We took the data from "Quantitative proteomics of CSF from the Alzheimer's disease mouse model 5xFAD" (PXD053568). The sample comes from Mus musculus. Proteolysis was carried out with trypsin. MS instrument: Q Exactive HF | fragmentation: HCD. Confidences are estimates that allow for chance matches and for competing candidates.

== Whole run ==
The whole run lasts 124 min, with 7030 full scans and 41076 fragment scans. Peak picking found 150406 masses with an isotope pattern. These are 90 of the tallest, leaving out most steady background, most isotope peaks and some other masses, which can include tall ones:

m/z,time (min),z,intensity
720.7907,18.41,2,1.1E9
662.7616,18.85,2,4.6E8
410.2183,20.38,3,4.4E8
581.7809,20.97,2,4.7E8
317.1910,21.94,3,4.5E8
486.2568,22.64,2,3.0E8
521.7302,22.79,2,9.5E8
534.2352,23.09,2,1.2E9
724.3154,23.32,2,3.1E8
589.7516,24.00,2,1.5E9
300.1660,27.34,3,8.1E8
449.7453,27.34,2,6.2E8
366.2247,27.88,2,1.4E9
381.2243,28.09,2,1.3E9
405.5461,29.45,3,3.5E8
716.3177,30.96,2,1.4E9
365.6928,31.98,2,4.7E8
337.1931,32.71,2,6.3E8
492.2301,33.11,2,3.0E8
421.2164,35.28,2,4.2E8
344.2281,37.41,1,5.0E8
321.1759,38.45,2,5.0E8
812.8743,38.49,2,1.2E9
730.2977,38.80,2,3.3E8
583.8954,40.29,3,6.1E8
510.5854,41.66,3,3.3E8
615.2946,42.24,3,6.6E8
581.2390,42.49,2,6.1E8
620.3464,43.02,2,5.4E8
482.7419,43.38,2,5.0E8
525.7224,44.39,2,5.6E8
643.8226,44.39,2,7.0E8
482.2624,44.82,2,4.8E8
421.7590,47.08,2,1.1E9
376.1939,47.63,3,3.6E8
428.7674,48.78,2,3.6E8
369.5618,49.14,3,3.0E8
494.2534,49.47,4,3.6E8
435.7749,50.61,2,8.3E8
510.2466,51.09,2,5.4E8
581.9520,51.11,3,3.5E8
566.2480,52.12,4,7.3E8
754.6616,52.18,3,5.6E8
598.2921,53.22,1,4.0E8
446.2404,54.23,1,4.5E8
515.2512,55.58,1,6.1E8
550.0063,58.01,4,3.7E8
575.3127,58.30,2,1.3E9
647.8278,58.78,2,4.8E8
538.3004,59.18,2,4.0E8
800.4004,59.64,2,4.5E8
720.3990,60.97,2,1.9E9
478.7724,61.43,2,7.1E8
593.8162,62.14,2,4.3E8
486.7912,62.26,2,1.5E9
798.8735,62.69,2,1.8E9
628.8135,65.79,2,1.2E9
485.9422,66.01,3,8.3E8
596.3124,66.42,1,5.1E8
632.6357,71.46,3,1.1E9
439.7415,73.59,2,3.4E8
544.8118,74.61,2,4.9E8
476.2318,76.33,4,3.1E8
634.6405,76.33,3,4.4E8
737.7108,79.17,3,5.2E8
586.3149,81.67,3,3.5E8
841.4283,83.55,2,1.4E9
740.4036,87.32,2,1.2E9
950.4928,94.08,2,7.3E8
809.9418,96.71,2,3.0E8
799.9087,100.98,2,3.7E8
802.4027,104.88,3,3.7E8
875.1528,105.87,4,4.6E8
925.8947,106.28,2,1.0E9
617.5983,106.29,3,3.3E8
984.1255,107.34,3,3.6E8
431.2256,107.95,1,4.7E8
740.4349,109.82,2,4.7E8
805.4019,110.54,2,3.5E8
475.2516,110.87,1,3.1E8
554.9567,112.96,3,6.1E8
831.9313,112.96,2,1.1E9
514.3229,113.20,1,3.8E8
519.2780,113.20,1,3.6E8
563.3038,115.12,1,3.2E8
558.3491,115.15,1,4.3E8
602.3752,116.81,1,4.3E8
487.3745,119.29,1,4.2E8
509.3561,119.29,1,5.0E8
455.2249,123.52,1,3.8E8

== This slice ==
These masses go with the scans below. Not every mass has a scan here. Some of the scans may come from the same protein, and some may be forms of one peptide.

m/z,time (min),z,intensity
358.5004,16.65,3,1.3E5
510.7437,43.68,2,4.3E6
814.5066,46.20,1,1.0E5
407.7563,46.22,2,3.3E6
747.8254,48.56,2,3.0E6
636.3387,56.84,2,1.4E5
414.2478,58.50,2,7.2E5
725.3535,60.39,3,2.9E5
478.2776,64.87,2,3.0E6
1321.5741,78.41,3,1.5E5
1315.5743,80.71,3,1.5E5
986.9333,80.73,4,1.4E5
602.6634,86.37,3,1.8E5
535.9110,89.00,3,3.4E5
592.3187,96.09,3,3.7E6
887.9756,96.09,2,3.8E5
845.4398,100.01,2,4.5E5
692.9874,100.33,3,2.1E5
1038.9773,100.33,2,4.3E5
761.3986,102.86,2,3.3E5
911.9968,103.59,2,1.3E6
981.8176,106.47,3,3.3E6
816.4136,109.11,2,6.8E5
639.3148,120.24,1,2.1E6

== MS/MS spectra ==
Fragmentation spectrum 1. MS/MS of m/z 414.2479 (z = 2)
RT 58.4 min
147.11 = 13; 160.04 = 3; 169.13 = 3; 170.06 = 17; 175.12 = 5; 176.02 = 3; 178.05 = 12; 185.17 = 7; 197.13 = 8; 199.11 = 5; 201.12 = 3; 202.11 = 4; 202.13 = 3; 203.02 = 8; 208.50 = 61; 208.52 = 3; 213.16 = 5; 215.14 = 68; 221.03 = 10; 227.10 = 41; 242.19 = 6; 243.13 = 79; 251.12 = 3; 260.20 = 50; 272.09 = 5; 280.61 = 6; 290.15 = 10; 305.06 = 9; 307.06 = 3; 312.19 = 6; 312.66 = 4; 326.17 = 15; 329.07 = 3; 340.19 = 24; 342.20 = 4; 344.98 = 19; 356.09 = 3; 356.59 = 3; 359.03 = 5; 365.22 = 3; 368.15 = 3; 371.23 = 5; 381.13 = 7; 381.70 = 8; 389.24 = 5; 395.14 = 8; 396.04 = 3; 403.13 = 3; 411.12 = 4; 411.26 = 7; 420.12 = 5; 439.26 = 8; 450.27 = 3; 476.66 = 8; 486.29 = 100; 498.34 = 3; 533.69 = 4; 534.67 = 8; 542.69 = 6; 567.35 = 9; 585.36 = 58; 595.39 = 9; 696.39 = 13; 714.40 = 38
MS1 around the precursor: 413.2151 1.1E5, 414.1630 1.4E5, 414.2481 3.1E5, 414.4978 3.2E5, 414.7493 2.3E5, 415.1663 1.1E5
Assigned peaks: 147.11 -> y1 | 260.20 -> y2 | 389.24 -> y3 | 486.29 -> y4 | 585.36 -> y5 | 714.40 -> y6 | 243.13 -> b2 | 342.20 -> b3 | 439.26 -> b4 | 242.19 -> y2-H2O | 371.23 -> y3-H2O | 567.35 -> y5-H2O | 696.39 -> y6-H2O | 215.14 -> a2 | 411.26 -> a4 | 169.13 -> internal VP-CO | 197.13 -> internal VP | 199.11 -> internal PE-CO | 227.10 -> internal PE | 326.17 -> internal EVP | 340.19 -> internal PEI
Interpretation: IEVPEIK (confidence 0.99)

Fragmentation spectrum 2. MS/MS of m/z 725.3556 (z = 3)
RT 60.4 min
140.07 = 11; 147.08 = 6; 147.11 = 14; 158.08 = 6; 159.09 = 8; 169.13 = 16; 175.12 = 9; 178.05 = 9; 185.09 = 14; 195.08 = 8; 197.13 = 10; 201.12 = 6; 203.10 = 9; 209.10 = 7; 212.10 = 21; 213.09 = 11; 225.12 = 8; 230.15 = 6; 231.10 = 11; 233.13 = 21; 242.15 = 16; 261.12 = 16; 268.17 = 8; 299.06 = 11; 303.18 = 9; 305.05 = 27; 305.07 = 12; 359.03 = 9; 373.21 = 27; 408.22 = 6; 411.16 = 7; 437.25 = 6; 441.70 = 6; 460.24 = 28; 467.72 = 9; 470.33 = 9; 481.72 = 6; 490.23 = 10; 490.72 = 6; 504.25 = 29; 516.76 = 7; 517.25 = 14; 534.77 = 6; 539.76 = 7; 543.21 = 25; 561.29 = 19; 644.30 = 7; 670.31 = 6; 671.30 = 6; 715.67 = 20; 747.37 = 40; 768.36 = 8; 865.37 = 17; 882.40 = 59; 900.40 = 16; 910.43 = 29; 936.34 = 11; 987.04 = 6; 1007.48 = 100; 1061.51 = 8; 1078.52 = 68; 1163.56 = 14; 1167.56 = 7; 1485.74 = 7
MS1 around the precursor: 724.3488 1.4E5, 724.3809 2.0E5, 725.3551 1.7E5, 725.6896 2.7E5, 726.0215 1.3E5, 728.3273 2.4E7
Assigned peaks: 147.11 -> y1 | 373.21 -> y3 | 460.24 -> y4 | 561.29 -> y5 | 747.37 -> y6 | 910.43 -> y7 | 1007.48 -> y8 | 504.25 -> y8++ | 1078.52 -> y9 | 539.76 -> y9++ | 1485.74 -> y13 | 231.10 -> b2 | 900.40 -> b8 | 1167.56 -> b11 | 213.09 -> b2-H2O | 543.21 -> b5-H2O | 671.30 -> b6-H2O | 768.36 -> b7-H2O | 882.40 -> b8-H2O | 441.70 -> b8-H2O++ | 490.23 -> b9-H2O++ | 490.72 -> b9-NH3++ | 203.10 -> a2 | 169.13 -> internal PV-CO | 185.09 -> internal SP | 197.13 -> internal PV | 212.10 -> internal PN | 230.15 -> internal TK | 233.13 -> internal PY-CO | 261.12 -> internal PY | 268.17 -> internal PVA | 408.22 -> internal PNPV | 437.25 -> internal KPNP | 159.09 -> immonium W
Interpretation: ETDNTKPNPVAPYWTSPEK (confidence 0.99)

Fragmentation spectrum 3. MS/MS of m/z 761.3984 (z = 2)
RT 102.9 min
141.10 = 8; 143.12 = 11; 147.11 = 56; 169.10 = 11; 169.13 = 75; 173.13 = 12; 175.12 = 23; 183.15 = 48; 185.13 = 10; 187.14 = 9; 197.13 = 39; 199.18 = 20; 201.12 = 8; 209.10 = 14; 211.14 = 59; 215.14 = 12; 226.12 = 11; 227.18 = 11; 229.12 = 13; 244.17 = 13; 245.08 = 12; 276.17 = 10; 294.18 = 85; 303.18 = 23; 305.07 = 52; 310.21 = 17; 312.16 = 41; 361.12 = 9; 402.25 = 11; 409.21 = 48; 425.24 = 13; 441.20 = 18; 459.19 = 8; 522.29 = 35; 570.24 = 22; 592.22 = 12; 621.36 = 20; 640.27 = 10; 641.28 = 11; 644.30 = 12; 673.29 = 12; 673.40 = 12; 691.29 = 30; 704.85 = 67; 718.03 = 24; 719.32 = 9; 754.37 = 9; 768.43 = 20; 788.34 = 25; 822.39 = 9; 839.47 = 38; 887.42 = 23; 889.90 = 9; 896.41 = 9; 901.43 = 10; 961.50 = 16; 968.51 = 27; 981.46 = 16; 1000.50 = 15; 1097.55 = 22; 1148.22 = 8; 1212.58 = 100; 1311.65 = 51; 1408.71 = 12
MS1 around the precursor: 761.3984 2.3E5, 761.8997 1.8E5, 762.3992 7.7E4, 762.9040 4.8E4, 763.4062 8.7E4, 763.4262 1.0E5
Assigned peaks: 147.11 -> y1 | 294.18 -> y2 | 409.21 -> y3 | 522.29 -> y4 | 621.36 -> y5 | 768.43 -> y6 | 839.47 -> y7 | 968.51 -> y8 | 1097.55 -> y9 | 1212.58 -> y10 | 1311.65 -> y11 | 1408.71 -> y12 | 704.85 -> y12++ | 211.14 -> b2 | 310.21 -> b3 | 425.24 -> b4 | 754.37 -> b7 | 901.43 -> b8 | 1000.50 -> b9 | 276.17 -> y2-H2O | 183.15 -> a2 | 169.13 -> internal PV-CO | 197.13 -> internal PV | 201.12 -> internal ID-CO | 229.12 -> internal ID | 245.08 -> internal DE | 312.16 -> internal PVD | 441.20 -> internal PVDE | 570.24 -> internal PVDEE | 641.28 -> internal PVDEEA
Interpretation: LPVDEEAFVIDFK (confidence 0.99)

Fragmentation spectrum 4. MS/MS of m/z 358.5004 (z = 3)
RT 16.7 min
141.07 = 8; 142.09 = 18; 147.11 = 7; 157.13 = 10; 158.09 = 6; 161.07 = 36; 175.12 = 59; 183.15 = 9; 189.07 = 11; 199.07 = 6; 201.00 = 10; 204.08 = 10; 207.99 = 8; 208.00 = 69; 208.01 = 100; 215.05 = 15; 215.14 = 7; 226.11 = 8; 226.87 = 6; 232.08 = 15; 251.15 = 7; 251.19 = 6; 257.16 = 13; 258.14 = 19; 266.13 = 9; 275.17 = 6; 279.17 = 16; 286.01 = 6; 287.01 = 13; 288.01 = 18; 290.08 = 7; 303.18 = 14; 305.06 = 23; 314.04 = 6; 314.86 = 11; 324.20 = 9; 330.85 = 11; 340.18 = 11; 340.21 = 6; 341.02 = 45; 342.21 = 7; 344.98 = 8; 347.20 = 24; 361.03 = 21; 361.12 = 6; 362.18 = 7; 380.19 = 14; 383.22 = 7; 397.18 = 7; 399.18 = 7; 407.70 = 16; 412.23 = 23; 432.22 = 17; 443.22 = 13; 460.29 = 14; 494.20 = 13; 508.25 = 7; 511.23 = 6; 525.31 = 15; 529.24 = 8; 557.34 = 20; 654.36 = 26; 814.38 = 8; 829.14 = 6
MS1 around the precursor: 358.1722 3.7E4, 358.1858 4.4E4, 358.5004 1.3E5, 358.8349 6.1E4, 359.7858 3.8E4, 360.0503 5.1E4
Assigned peaks: 147.11 -> y1 | 275.17 -> y2 | 412.23 -> y3 | 525.31 -> y4 | 654.36 -> y5 | 814.38 -> y6 | 407.70 -> y6++ | 443.22 -> y7++ | 189.07 -> b2 | 257.16 -> y2-H2O | 258.14 -> y2-NH3 | 399.18 -> y6-NH3++ | 161.07 -> a2
Interpretation: GMAC(cam)EIHQK (confidence 0.99)

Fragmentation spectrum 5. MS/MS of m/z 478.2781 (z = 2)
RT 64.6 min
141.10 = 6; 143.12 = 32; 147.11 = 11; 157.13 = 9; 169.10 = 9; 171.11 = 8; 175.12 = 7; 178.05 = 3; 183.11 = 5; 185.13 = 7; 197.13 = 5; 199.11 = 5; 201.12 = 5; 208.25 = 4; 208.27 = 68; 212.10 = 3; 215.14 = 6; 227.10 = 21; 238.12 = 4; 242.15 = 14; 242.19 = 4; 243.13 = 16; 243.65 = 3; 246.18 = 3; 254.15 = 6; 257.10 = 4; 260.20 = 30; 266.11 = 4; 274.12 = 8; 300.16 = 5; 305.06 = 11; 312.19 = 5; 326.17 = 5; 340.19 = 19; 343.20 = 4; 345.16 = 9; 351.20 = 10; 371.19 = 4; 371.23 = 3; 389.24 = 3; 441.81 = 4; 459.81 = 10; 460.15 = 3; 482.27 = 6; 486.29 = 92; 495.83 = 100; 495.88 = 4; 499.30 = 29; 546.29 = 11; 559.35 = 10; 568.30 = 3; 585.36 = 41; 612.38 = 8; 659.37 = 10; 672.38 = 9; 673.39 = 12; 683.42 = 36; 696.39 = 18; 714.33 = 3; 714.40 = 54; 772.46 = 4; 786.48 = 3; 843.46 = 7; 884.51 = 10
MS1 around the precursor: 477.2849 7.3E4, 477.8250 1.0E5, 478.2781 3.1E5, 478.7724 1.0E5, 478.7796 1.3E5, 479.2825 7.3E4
Relative to scan 1, this peptide measures about 128.06 Da heavier. Recurring here: that scan's y1, y2, y3, y4, y5 and y6. Moved by the same mass: scan 1's b2 to 371.19 (b4 here).
Assigned peaks: 147.11 -> y1 | 260.20 -> y2 | 389.24 -> y3 | 486.29 -> y4 | 243.65 -> y4++ | 585.36 -> y5 | 714.40 -> y6 | 884.51 -> y8 | 242.15 -> b3 | 371.19 -> b4 | 242.19 -> y2-H2O | 371.23 -> y3-H2O | 696.39 -> y6-H2O | 343.20 -> a4 | 300.16 -> internal GIE | 326.17 -> internal EVP | 340.19 -> internal PEI
Interpretation: AGIEVPEIK (confidence 0.99)

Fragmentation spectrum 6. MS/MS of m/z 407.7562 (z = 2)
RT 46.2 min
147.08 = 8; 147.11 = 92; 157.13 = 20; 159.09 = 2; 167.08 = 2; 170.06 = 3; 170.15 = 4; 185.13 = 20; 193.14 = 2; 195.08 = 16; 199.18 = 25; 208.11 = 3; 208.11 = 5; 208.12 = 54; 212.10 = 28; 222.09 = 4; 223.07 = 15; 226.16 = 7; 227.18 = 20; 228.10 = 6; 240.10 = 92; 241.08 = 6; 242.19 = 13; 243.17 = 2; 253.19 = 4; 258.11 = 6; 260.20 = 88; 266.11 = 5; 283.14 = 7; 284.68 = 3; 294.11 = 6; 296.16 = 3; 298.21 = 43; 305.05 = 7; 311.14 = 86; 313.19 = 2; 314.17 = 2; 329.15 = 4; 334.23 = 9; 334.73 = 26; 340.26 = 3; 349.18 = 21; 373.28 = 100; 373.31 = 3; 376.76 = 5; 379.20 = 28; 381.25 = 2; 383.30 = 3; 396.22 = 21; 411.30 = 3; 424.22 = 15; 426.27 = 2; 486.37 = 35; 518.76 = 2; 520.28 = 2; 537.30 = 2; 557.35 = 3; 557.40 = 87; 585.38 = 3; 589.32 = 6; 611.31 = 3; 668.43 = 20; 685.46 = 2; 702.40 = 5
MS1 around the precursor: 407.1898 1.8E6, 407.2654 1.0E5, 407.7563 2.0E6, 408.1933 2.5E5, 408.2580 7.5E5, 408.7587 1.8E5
Assigned peaks: 147.11 -> y1 | 260.20 -> y2 | 373.28 -> y3 | 486.37 -> y4 | 557.40 -> y5 | 685.46 -> y6 | 258.11 -> b2 | 329.15 -> b3 | 242.19 -> y2-H2O | 243.17 -> y2-NH3 | 668.43 -> y6-NH3 | 240.10 -> b2-H2O | 241.08 -> b2-NH3 | 311.14 -> b3-H2O | 424.22 -> b4-H2O | 537.30 -> b5-H2O | 157.13 -> internal AI-CO | 185.13 -> internal AI | 199.18 -> internal IL-CO | 227.18 -> internal IL | 298.21 -> internal AIL | 313.19 -> internal QAI | 340.26 -> internal ILL | 411.30 -> internal AILL | 426.27 -> internal QAIL
Interpretation: EQAILLK (confidence 0.98)

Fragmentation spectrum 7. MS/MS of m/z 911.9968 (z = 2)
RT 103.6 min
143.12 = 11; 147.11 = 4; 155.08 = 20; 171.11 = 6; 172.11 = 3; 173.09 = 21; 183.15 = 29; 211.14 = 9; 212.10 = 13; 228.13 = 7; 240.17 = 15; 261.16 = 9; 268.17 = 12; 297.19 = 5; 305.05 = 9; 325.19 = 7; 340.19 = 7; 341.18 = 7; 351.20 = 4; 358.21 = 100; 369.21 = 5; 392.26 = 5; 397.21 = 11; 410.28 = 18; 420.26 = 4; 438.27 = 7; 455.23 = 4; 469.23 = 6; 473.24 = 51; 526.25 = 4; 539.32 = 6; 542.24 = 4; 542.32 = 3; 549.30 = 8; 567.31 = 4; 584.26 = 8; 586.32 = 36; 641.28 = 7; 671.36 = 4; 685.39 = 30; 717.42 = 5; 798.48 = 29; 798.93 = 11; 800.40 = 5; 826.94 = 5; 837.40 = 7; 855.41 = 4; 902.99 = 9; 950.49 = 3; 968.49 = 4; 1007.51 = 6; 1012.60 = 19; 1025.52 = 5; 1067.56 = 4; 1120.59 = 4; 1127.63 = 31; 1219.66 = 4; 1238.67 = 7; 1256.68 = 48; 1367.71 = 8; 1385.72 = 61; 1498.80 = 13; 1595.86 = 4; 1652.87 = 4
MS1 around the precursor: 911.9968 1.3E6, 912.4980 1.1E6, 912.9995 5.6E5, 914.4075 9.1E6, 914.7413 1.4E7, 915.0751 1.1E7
Assigned peaks: 147.11 -> y1 | 261.16 -> y2 | 358.21 -> y3 | 473.24 -> y4 | 586.32 -> y5 | 685.39 -> y6 | 1012.60 -> y9 | 1127.63 -> y10 | 1256.68 -> y11 | 1385.72 -> y12 | 1498.80 -> y13 | 1595.86 -> y14 | 1652.87 -> y15 | 826.94 -> y15++ | 171.11 -> b2 | 228.13 -> b3 | 325.19 -> b4 | 438.27 -> b5 | 567.31 -> b6 | 1025.52 -> b10 | 341.18 -> y3-NH3 | 455.23 -> y4-H2O | 1238.67 -> y11-H2O | 1367.71 -> y12-H2O | 420.26 -> b5-H2O | 549.30 -> b6-H2O | 1007.51 -> b10-H2O | 1120.59 -> b11-H2O | 1219.66 -> b12-H2O | 143.12 -> a2 | 297.19 -> a4 | 410.28 -> a5 | 539.32 -> a6 | 902.99 -> prec-H2O++ | 155.08 -> internal GP | 183.15 -> internal PI-CO | 211.14 -> internal PI | 212.10 -> internal PN | 268.17 -> internal LGP | 340.19 -> internal PIE | 397.21 -> internal GPIE | 469.23 -> internal PIEE | 584.26 -> internal PIEED
Interpretation: GLGPIEEDTILVIDPNK (confidence 0.99)

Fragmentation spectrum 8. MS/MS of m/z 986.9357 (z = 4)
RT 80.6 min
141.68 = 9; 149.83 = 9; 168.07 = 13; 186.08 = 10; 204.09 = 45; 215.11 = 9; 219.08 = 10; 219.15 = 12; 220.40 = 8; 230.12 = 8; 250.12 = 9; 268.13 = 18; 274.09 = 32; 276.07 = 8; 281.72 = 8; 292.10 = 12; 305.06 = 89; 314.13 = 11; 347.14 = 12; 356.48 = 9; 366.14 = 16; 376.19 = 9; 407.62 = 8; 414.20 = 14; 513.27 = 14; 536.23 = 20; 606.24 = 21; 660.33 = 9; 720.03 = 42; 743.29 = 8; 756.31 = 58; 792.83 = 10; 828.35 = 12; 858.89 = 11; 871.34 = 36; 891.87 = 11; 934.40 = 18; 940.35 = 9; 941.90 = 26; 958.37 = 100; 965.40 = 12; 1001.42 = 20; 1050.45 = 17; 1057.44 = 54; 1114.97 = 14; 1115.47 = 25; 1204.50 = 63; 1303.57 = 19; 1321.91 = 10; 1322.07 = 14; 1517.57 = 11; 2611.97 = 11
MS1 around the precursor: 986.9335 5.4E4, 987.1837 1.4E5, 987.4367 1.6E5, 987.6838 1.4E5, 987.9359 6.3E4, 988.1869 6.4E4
Assigned peaks: 376.19 -> y3 | 536.23 -> y4 | 756.31 -> y6 | 871.34 -> y7 | 958.37 -> y8 | 1057.44 -> y9 | 1204.50 -> y10 | 1303.57 -> y11 | 858.89 -> y16++ | 219.08 -> b2 | 347.14 -> b3 | 965.40 -> b17++ | 1050.45 -> b19++ | 1114.97 -> b20++ | 230.12 -> internal TGA | 314.13 -> internal PTD | 414.20 -> internal PSTGA | 513.27 -> internal PSTGAV | 1115.47 -> b20++ 13C
Interpretation: SMQPGSDQNHFC(cam)QPTDVAVEPSTGAVFVSDGYC(cam)NSR (confidence 0.90)

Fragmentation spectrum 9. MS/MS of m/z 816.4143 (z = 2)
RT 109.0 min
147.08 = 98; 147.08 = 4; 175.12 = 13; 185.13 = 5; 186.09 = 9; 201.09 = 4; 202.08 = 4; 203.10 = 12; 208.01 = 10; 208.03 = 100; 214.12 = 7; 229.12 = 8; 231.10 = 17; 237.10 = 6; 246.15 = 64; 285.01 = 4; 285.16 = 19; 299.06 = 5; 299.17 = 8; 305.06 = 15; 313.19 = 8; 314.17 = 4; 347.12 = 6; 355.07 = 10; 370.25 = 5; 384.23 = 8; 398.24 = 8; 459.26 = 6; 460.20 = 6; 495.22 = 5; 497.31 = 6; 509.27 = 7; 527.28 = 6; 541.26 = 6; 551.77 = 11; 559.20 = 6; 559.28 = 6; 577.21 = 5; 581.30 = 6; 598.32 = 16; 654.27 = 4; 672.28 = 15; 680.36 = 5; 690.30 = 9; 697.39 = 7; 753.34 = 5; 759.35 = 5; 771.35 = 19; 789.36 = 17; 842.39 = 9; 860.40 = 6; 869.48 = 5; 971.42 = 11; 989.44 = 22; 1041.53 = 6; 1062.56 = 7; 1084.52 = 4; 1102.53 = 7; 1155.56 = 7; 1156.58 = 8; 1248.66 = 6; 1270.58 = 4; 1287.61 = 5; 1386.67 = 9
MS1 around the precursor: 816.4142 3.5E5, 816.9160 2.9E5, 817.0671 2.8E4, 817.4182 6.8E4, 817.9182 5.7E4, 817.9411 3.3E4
Assigned peaks: 147.08 -> y1 | 246.15 -> y2 | 459.26 -> y4 | 231.10 -> b2 | 577.21 -> b6 | 690.30 -> b7 | 789.36 -> b8 | 860.40 -> b9 | 989.44 -> b10 | 1102.53 -> b11 | 1287.61 -> b13 | 1386.67 -> b14 | 229.12 -> y2-NH3 | 559.20 -> b6-H2O | 672.28 -> b7-H2O | 771.35 -> b8-H2O | 842.39 -> b9-H2O | 971.42 -> b10-H2O | 1084.52 -> b11-H2O | 1155.56 -> b12-H2O | 1270.58 -> b13-NH3 | 203.10 -> a2 | 185.13 -> internal IA | 186.09 -> internal AN | 201.09 -> internal AE | 214.12 -> internal NV | 285.16 -> internal ANV | 299.17 -> internal IAN | 313.19 -> internal NVV | 314.17 -> internal AEI | 347.12 -> internal SGSD | 384.23 -> internal ANVV | 398.24 -> internal IANV
Interpretation: TESGSDLVAEIANVVQ (confidence 0.99)

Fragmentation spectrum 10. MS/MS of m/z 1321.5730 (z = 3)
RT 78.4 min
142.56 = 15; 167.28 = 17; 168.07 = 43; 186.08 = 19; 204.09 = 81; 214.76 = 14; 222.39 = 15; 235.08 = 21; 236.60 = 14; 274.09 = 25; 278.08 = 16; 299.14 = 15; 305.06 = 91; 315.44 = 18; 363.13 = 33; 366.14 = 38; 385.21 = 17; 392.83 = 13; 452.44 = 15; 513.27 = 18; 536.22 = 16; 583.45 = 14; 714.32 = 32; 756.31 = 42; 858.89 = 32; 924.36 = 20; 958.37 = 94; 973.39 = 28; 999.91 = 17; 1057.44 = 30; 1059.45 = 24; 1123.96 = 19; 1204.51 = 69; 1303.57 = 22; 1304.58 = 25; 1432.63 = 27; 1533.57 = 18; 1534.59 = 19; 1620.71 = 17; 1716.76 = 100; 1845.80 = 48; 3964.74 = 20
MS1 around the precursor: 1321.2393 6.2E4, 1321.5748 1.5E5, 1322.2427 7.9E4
Assigned peaks: 536.22 -> y4 | 756.31 -> y6 | 958.37 -> y8 | 1057.44 -> y9 | 1204.51 -> y10 | 1303.57 -> y11 | 1716.76 -> y16 | 858.89 -> y16++ | 1845.80 -> y17 | 235.08 -> b2 | 363.13 -> b3 | 973.39 -> b17++ | 999.91 -> b18-H2O++ | 385.21 -> internal DVAV | 513.27 -> internal PSTGAV | 1304.58 -> y11 13C
Interpretation: SM(ox)QPGSDQNHFC(cam)QPTDVAVEPSTGAVFVSDGYC(cam)NSR as its M+2 isotope (confidence 0.90)

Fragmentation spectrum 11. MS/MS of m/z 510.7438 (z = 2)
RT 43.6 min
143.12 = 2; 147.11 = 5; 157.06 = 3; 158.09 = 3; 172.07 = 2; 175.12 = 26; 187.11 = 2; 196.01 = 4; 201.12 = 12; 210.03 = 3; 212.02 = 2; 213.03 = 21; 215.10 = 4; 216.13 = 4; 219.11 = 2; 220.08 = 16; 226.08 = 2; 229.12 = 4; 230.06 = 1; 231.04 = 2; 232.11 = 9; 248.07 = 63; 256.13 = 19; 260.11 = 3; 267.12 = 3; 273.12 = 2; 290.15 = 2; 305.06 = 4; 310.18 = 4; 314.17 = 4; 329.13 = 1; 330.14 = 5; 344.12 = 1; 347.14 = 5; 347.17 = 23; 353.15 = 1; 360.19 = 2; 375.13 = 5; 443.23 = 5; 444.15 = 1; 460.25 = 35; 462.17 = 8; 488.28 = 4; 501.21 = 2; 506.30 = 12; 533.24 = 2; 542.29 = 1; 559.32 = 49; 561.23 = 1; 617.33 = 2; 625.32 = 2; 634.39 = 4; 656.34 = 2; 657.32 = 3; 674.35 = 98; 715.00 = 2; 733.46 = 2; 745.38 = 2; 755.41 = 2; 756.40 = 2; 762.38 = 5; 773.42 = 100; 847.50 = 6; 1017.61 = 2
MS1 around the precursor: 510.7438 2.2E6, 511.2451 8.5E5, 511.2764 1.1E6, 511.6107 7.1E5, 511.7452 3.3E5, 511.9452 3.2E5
Assigned peaks: 175.12 -> y1 | 290.15 -> y2 | 347.17 -> y3 | 460.25 -> y4 | 559.32 -> y5 | 674.35 -> y6 | 773.42 -> y7 | 248.07 -> b2 | 347.14 -> b3 | 462.17 -> b4 | 561.23 -> b5 | 158.09 -> y1-NH3 | 273.12 -> y2-NH3 | 330.14 -> y3-NH3 | 443.23 -> y4-NH3 | 542.29 -> y5-NH3 | 656.34 -> y6-H2O | 657.32 -> y6-NH3 | 755.41 -> y7-H2O | 230.06 -> b2-H2O | 329.13 -> b3-H2O | 444.15 -> b4-H2O | 220.08 -> a2 | 533.24 -> a5 | 187.11 -> internal VD-CO | 215.10 -> internal VD | 232.11 -> internal C(cam)V-CO | 260.11 -> internal C(cam)V | 314.17 -> internal VDV | 375.13 -> internal C(cam)VD
Interpretation: SC(cam)VDVLGDR (confidence 0.99)

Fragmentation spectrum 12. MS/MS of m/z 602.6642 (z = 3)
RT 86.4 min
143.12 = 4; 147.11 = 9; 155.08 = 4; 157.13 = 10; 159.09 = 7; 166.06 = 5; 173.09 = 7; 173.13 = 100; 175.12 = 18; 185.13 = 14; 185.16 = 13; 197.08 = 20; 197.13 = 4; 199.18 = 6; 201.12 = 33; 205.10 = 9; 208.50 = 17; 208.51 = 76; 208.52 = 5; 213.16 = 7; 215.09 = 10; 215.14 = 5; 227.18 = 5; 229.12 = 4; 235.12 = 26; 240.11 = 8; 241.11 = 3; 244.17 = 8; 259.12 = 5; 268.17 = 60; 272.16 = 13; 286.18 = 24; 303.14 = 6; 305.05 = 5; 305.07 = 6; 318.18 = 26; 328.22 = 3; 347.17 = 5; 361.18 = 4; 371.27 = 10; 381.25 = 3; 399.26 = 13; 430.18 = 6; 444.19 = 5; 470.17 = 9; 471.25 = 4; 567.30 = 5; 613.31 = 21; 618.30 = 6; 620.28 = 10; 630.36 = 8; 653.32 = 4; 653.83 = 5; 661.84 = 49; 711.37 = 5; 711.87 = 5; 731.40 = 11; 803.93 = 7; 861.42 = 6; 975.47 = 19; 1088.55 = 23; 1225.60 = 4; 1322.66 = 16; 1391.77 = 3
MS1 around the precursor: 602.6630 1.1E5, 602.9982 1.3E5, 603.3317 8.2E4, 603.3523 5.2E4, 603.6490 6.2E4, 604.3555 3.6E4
Assigned peaks: 175.12 -> y1 | 361.18 -> y3 | 620.28 -> y5 | 861.42 -> y7 | 975.47 -> y8 | 1088.55 -> y9 | 1225.60 -> y10 | 613.31 -> y10++ | 1322.66 -> y11 | 661.84 -> y11++ | 711.37 -> y12++ | 201.12 -> b2 | 272.16 -> b3 | 653.32 -> y11-NH3++ | 173.13 -> a2 | 244.17 -> a3 | 381.25 -> internal ALVP | 653.83 -> y11-NH3++ 13C | 711.87 -> y12++ 13C
Interpretation: SLALVPHLNQLC(cam)VADR (confidence 0.99)

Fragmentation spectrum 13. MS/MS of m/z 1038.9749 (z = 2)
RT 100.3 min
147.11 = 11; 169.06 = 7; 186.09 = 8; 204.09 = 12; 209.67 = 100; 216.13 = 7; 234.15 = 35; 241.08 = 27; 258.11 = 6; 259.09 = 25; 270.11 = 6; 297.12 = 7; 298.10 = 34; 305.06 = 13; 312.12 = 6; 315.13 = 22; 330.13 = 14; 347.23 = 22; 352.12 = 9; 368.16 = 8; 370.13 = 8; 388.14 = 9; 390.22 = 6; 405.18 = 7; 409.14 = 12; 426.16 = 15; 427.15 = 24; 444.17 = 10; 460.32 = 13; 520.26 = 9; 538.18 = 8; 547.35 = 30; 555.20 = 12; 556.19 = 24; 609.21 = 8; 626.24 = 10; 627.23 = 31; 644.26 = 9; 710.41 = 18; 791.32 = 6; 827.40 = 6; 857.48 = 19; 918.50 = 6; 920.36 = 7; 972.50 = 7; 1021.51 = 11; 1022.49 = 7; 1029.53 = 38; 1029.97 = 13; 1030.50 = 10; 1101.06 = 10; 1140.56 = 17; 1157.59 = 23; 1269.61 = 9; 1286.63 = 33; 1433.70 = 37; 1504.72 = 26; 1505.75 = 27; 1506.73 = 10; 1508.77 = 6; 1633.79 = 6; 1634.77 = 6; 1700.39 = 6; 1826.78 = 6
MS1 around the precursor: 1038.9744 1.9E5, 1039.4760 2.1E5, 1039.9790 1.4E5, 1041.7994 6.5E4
Assigned peaks: 147.11 -> y1 | 234.15 -> y2 | 347.23 -> y3 | 460.32 -> y4 | 547.35 -> y5 | 710.41 -> y6 | 857.48 -> y7 | 972.50 -> y8 | 1029.53 -> y9 | 1157.59 -> y10 | 1286.63 -> y11 | 1433.70 -> y12 | 1504.72 -> y13 | 1633.79 -> y14 | 186.09 -> b2 | 315.13 -> b3 | 444.17 -> b4 | 644.26 -> b6 | 791.32 -> b7 | 920.36 -> b8 | 216.13 -> y2-H2O | 1140.56 -> y10-NH3 | 1269.61 -> y11-NH3 | 169.06 -> b2-NH3 | 297.12 -> b3-H2O | 298.10 -> b3-NH3 | 426.16 -> b4-H2O | 427.15 -> b4-NH3 | 555.20 -> b5-H2O | 556.19 -> b5-NH3 | 626.24 -> b6-H2O | 627.23 -> b6-NH3 | 1826.78 -> b16-NH3 | 1029.97 -> prec-H2O++ | 241.08 -> internal EE-H2O | 258.11 -> internal EQ | 259.09 -> internal EE | 312.12 -> internal EEA-H2O | 330.13 -> internal EEA | 370.13 -> internal EEE-H2O | 388.14 -> internal EEE | 405.18 -> internal FEQ
Interpretation: QGEEEAFEQGDFYSLLSK (confidence 0.99)

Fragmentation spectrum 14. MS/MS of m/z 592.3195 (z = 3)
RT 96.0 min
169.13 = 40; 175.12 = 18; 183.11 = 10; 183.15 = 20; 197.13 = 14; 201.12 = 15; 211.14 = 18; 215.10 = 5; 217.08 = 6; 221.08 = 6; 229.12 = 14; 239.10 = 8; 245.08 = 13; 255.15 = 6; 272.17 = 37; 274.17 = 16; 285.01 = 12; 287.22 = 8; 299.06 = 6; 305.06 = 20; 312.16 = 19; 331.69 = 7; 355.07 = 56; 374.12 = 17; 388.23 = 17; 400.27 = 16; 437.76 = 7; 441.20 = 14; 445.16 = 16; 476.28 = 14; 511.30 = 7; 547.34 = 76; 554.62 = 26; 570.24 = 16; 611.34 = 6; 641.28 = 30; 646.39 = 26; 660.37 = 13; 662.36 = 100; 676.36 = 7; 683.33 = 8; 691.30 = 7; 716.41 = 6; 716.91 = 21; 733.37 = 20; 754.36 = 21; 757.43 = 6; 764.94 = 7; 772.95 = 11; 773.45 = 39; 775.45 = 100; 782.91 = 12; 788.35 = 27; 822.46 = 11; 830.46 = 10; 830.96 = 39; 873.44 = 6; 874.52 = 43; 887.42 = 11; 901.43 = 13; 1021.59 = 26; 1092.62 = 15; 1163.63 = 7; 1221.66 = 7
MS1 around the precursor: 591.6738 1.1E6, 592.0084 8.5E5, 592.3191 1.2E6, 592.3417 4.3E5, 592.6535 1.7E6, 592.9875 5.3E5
Compared with scan 3, this peptide measures about 253.15 Da heavier. Shared peaks include scan 3's b2, b7 and b8. Shifted by that mass: scan 3's y1 to 400.27 (y3 here), y2 to 547.34 (y4 here), y3 to 662.36 (y5 here), y4 to 775.45 (y6 here), y5 to 874.52 (y7 here).
Assigned peaks: 175.12 -> y1 | 272.17 -> y2 | 400.27 -> y3 | 547.34 -> y4 | 274.17 -> y4++ | 662.36 -> y5 | 331.69 -> y5++ | 775.45 -> y6 | 388.23 -> y6++ | 874.52 -> y7 | 437.76 -> y7++ | 1021.59 -> y8 | 511.30 -> y8++ | 1092.62 -> y9 | 1221.66 -> y10 | 611.34 -> y10++ | 733.37 -> y12++ | 782.91 -> y13++ | 554.62 -> y14+++ | 211.14 -> b2 | 683.33 -> b6 | 754.36 -> b7 | 901.43 -> b8 | 255.15 -> y2-NH3 | 757.43 -> y6-H2O | 183.15 -> a2 | 873.44 -> a8 | 169.13 -> internal PV-CO | 197.13 -> internal PV | 201.12 -> internal ID-CO | 215.10 -> internal VD | 217.08 -> internal DE-CO | 229.12 -> internal ID | 245.08 -> internal DE | 312.16 -> internal PVD | 374.12 -> internal DEE | 441.20 -> internal PVDE | 445.16 -> internal DEEA | 570.24 -> internal PVDEE | 641.28 -> internal PVDEEA
Interpretation: LPVDEEAFVIDFKPR (confidence 0.99)

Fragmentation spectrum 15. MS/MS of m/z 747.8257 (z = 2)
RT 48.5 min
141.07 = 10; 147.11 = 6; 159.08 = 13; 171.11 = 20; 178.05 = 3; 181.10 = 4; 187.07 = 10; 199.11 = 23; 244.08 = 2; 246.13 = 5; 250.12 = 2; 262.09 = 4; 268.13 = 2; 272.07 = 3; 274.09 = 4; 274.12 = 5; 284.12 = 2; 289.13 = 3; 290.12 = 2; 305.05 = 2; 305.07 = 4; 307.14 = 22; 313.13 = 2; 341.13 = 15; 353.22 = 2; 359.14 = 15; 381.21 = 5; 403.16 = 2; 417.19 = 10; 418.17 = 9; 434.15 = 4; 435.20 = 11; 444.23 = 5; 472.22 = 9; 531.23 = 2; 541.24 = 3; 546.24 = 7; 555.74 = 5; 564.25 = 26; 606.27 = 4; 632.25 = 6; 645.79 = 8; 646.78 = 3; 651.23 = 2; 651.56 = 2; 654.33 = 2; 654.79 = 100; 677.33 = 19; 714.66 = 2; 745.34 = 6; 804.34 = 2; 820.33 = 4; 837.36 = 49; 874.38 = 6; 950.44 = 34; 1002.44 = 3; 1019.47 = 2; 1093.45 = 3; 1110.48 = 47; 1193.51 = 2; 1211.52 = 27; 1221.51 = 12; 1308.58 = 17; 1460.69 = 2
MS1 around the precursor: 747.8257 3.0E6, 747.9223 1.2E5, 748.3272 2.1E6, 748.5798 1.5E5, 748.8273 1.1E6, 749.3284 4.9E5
Assigned peaks: 147.11 -> y1 | 307.14 -> y2 | 435.20 -> y3 | 564.25 -> y4 | 677.33 -> y5 | 837.36 -> y6 | 950.44 -> y7 | 1110.48 -> y8 | 555.74 -> y8++ | 1211.52 -> y9 | 606.27 -> y9++ | 1308.58 -> y10 | 654.79 -> y10++ | 187.07 -> b2 | 284.12 -> b3 | 289.13 -> y2-H2O | 290.12 -> y2-NH3 | 417.19 -> y3-H2O | 418.17 -> y3-NH3 | 546.24 -> y4-H2O | 820.33 -> y6-NH3 | 1093.45 -> y8-NH3 | 1193.51 -> y9-H2O | 645.79 -> y10-H2O++ | 159.08 -> a2 | 171.11 -> internal PT-CO | 181.10 -> internal PT-H2O | 199.11 -> internal PT | 244.08 -> internal TC(cam)-H2O | 246.13 -> internal C(cam)L-CO | 262.09 -> internal TC(cam) | 274.12 -> internal C(cam)L | 341.13 -> internal PTC(cam)-H2O | 359.14 -> internal PTC(cam) | 403.16 -> internal C(cam)IE | 434.15 -> internal C(cam)LC(cam) | 472.22 -> internal PTC(cam)L | 531.23 -> internal C(cam)IEQ | 632.25 -> internal PTC(cam)LC(cam) | 745.34 -> internal PTC(cam)LC(cam)I
Interpretation: GEPTC(cam)LC(cam)IEQC(cam)K (confidence 0.99)

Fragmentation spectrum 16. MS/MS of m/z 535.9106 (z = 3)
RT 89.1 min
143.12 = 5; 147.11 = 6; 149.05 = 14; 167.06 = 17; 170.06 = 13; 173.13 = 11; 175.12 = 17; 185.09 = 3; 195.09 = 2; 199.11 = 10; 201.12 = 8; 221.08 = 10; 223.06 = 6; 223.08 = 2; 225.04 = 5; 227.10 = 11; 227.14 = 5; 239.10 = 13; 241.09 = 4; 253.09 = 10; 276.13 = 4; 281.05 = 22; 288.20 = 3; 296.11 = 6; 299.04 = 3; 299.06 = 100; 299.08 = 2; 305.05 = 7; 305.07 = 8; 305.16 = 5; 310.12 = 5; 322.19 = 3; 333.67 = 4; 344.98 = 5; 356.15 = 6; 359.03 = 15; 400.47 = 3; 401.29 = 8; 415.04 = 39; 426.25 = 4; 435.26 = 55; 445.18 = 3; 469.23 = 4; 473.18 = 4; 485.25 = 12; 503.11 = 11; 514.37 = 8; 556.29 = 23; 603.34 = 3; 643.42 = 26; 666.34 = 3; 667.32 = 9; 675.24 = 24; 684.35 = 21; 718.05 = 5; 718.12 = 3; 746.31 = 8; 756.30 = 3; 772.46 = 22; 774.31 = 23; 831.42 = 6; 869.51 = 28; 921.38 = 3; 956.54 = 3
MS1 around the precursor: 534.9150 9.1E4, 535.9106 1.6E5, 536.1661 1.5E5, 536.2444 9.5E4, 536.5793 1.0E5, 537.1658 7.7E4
Assigned peaks: 175.12 -> y1 | 322.19 -> y2 | 485.25 -> y3 | 556.29 -> y4 | 684.35 -> y5 | 831.42 -> y6 | 253.09 -> b2 | 310.12 -> b3 | 473.18 -> b4 | 675.24 -> b6 | 774.31 -> b7 | 921.38 -> b8 | 305.16 -> y2-NH3 | 667.32 -> y5-NH3 | 756.30 -> b7-H2O | 445.18 -> a4 | 746.31 -> a7
Interpretation: DHGYSDVFQAYFR as its M+1 isotope (confidence 0.99)

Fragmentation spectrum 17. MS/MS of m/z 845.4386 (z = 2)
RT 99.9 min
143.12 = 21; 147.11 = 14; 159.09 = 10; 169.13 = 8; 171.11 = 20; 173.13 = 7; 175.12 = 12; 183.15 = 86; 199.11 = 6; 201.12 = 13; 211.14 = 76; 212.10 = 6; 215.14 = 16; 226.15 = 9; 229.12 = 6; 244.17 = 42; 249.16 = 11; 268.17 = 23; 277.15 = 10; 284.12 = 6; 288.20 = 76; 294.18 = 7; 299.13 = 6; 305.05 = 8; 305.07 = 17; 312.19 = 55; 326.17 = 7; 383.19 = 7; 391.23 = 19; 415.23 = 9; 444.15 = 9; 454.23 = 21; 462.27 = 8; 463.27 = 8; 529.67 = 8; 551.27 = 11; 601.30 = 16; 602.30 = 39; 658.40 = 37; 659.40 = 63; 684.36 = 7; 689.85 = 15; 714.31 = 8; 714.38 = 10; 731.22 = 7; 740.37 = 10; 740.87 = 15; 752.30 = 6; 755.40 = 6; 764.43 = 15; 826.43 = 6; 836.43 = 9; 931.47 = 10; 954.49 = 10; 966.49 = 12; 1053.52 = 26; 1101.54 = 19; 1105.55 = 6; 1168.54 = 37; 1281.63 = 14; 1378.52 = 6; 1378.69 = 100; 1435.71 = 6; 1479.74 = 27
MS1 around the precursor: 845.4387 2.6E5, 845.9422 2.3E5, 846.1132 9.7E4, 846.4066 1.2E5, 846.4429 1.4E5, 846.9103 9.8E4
Assigned peaks: 175.12 -> y1 | 288.20 -> y2 | 764.43 -> y6 | 966.49 -> y8 | 1053.52 -> y9 | 1168.54 -> y10 | 1281.63 -> y11 | 1378.69 -> y12 | 689.85 -> y12++ | 1479.74 -> y13 | 740.37 -> y13++ | 211.14 -> b2 | 312.19 -> b3 | 294.18 -> b3-H2O | 391.23 -> b4-H2O | 183.15 -> a2 | 836.43 -> prec-H2O++ | 171.11 -> internal TP-CO | 199.11 -> internal TP | 201.12 -> internal ID-CO | 215.14 -> internal IT | 229.12 -> internal ID | 326.17 -> internal PID | 740.87 -> y13++ 13C
Interpretation: PITPIDSSDFTLDIR (confidence 0.99)

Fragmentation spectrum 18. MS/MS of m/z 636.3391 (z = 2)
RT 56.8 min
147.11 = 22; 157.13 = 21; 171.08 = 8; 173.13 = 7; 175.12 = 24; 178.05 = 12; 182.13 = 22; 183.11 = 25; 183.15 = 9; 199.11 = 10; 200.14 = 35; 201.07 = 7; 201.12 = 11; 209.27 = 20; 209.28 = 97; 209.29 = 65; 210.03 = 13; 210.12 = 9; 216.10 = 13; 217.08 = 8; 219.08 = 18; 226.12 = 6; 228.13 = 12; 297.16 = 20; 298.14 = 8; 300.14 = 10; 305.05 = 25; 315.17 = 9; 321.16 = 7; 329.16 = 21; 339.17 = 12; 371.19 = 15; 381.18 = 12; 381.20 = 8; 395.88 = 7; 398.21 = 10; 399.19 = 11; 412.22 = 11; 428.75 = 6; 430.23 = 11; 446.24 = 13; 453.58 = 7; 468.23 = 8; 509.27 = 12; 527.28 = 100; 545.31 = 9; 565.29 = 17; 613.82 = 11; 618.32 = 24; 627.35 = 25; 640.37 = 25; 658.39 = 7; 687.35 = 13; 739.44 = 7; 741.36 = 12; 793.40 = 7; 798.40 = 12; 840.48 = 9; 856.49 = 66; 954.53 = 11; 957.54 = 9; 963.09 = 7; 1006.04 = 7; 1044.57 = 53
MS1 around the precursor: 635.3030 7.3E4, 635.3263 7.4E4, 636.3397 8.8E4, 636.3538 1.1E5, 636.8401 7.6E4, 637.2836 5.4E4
Assigned peaks: 147.11 -> y1 | 430.23 -> y4 | 527.28 -> y5 | 640.37 -> y6 | 739.44 -> y7 | 840.48 -> y8 | 954.53 -> y9 | 219.08 -> b2 | 315.17 -> y3-H2O | 412.22 -> y4-H2O | 509.27 -> y5-H2O | 201.07 -> b2-H2O | 300.14 -> b3-H2O | 381.18 -> internal PPGE
Interpretation: MSVNTVIPPGEK (confidence 0.99)

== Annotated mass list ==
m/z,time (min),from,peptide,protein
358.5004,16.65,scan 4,GMAC(cam)EIHQK,C9
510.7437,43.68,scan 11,SC(cam)VDVLGDR,C9
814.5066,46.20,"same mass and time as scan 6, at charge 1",EQAILLK,C9 (or a close relative)
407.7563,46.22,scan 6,EQAILLK,C9 (or a close relative)
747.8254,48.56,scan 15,GEPTC(cam)LC(cam)IEQC(cam)K,Fstl1
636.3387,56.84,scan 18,MSVNTVIPPGEK,Pam
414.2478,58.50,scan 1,IEVPEIK,Pam (or a close relative)
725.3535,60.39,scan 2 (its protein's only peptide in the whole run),ETDNTKPNPVAPYWTSPEK,Fgfr1 (or a close relative) (rests on one peptide)
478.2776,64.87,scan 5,AGIEVPEIK,Pam
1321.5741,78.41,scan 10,SM(ox)QPGSDQNHFC(cam)QPTDVAVEPSTGAVFVSDGYC(cam)NSR as its M+2 isotope,Pam
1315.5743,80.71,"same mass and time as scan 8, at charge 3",SMQPGSDQNHFC(cam)QPTDVAVEPSTGAVFVSDGYC(cam)NSR,Pam
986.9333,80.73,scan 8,SMQPGSDQNHFC(cam)QPTDVAVEPSTGAVFVSDGYC(cam)NSR,Pam
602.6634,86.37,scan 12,SLALVPHLNQLC(cam)VADR,Pam
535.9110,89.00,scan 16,DHGYSDVFQAYFR as its M+1 isotope,Xxylt1
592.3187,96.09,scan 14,LPVDEEAFVIDFKPR,Pam
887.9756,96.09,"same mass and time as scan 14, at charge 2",LPVDEEAFVIDFKPR,Pam
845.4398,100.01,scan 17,PITPIDSSDFTLDIR,Pam
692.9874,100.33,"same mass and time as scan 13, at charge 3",QGEEEAFEQGDFYSLLSK,Pam
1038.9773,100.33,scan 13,QGEEEAFEQGDFYSLLSK,Pam
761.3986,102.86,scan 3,LPVDEEAFVIDFK,Pam
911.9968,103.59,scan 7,GLGPIEEDTILVIDPNK,Pam
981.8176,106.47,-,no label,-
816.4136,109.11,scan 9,TESGSDLVAEIANVVQ,Pam
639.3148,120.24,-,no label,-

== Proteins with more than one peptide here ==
- Scans 1, 3, 5, 7, 8, 9, 10, 12, 13, 14, 17 and 18: 11 peptides of Peptidyl-glycine alpha-amidating monooxygenase (Pam, P97467). These scans cover residues 52-66, 85-99, 207-218, 383-400, 420-435, 553-569, 623-658, 691-706 and 826-834 of its 979 residues. 1 of the peptides could also come from a close relative.
- Scans 4, 6 and 11: 3 peptides of Complement component C9 (C9, P06683). These scans cover residues 75-83, 437-443 and 539-547 of its 548 residues. 1 of the peptides could also come from a close relative.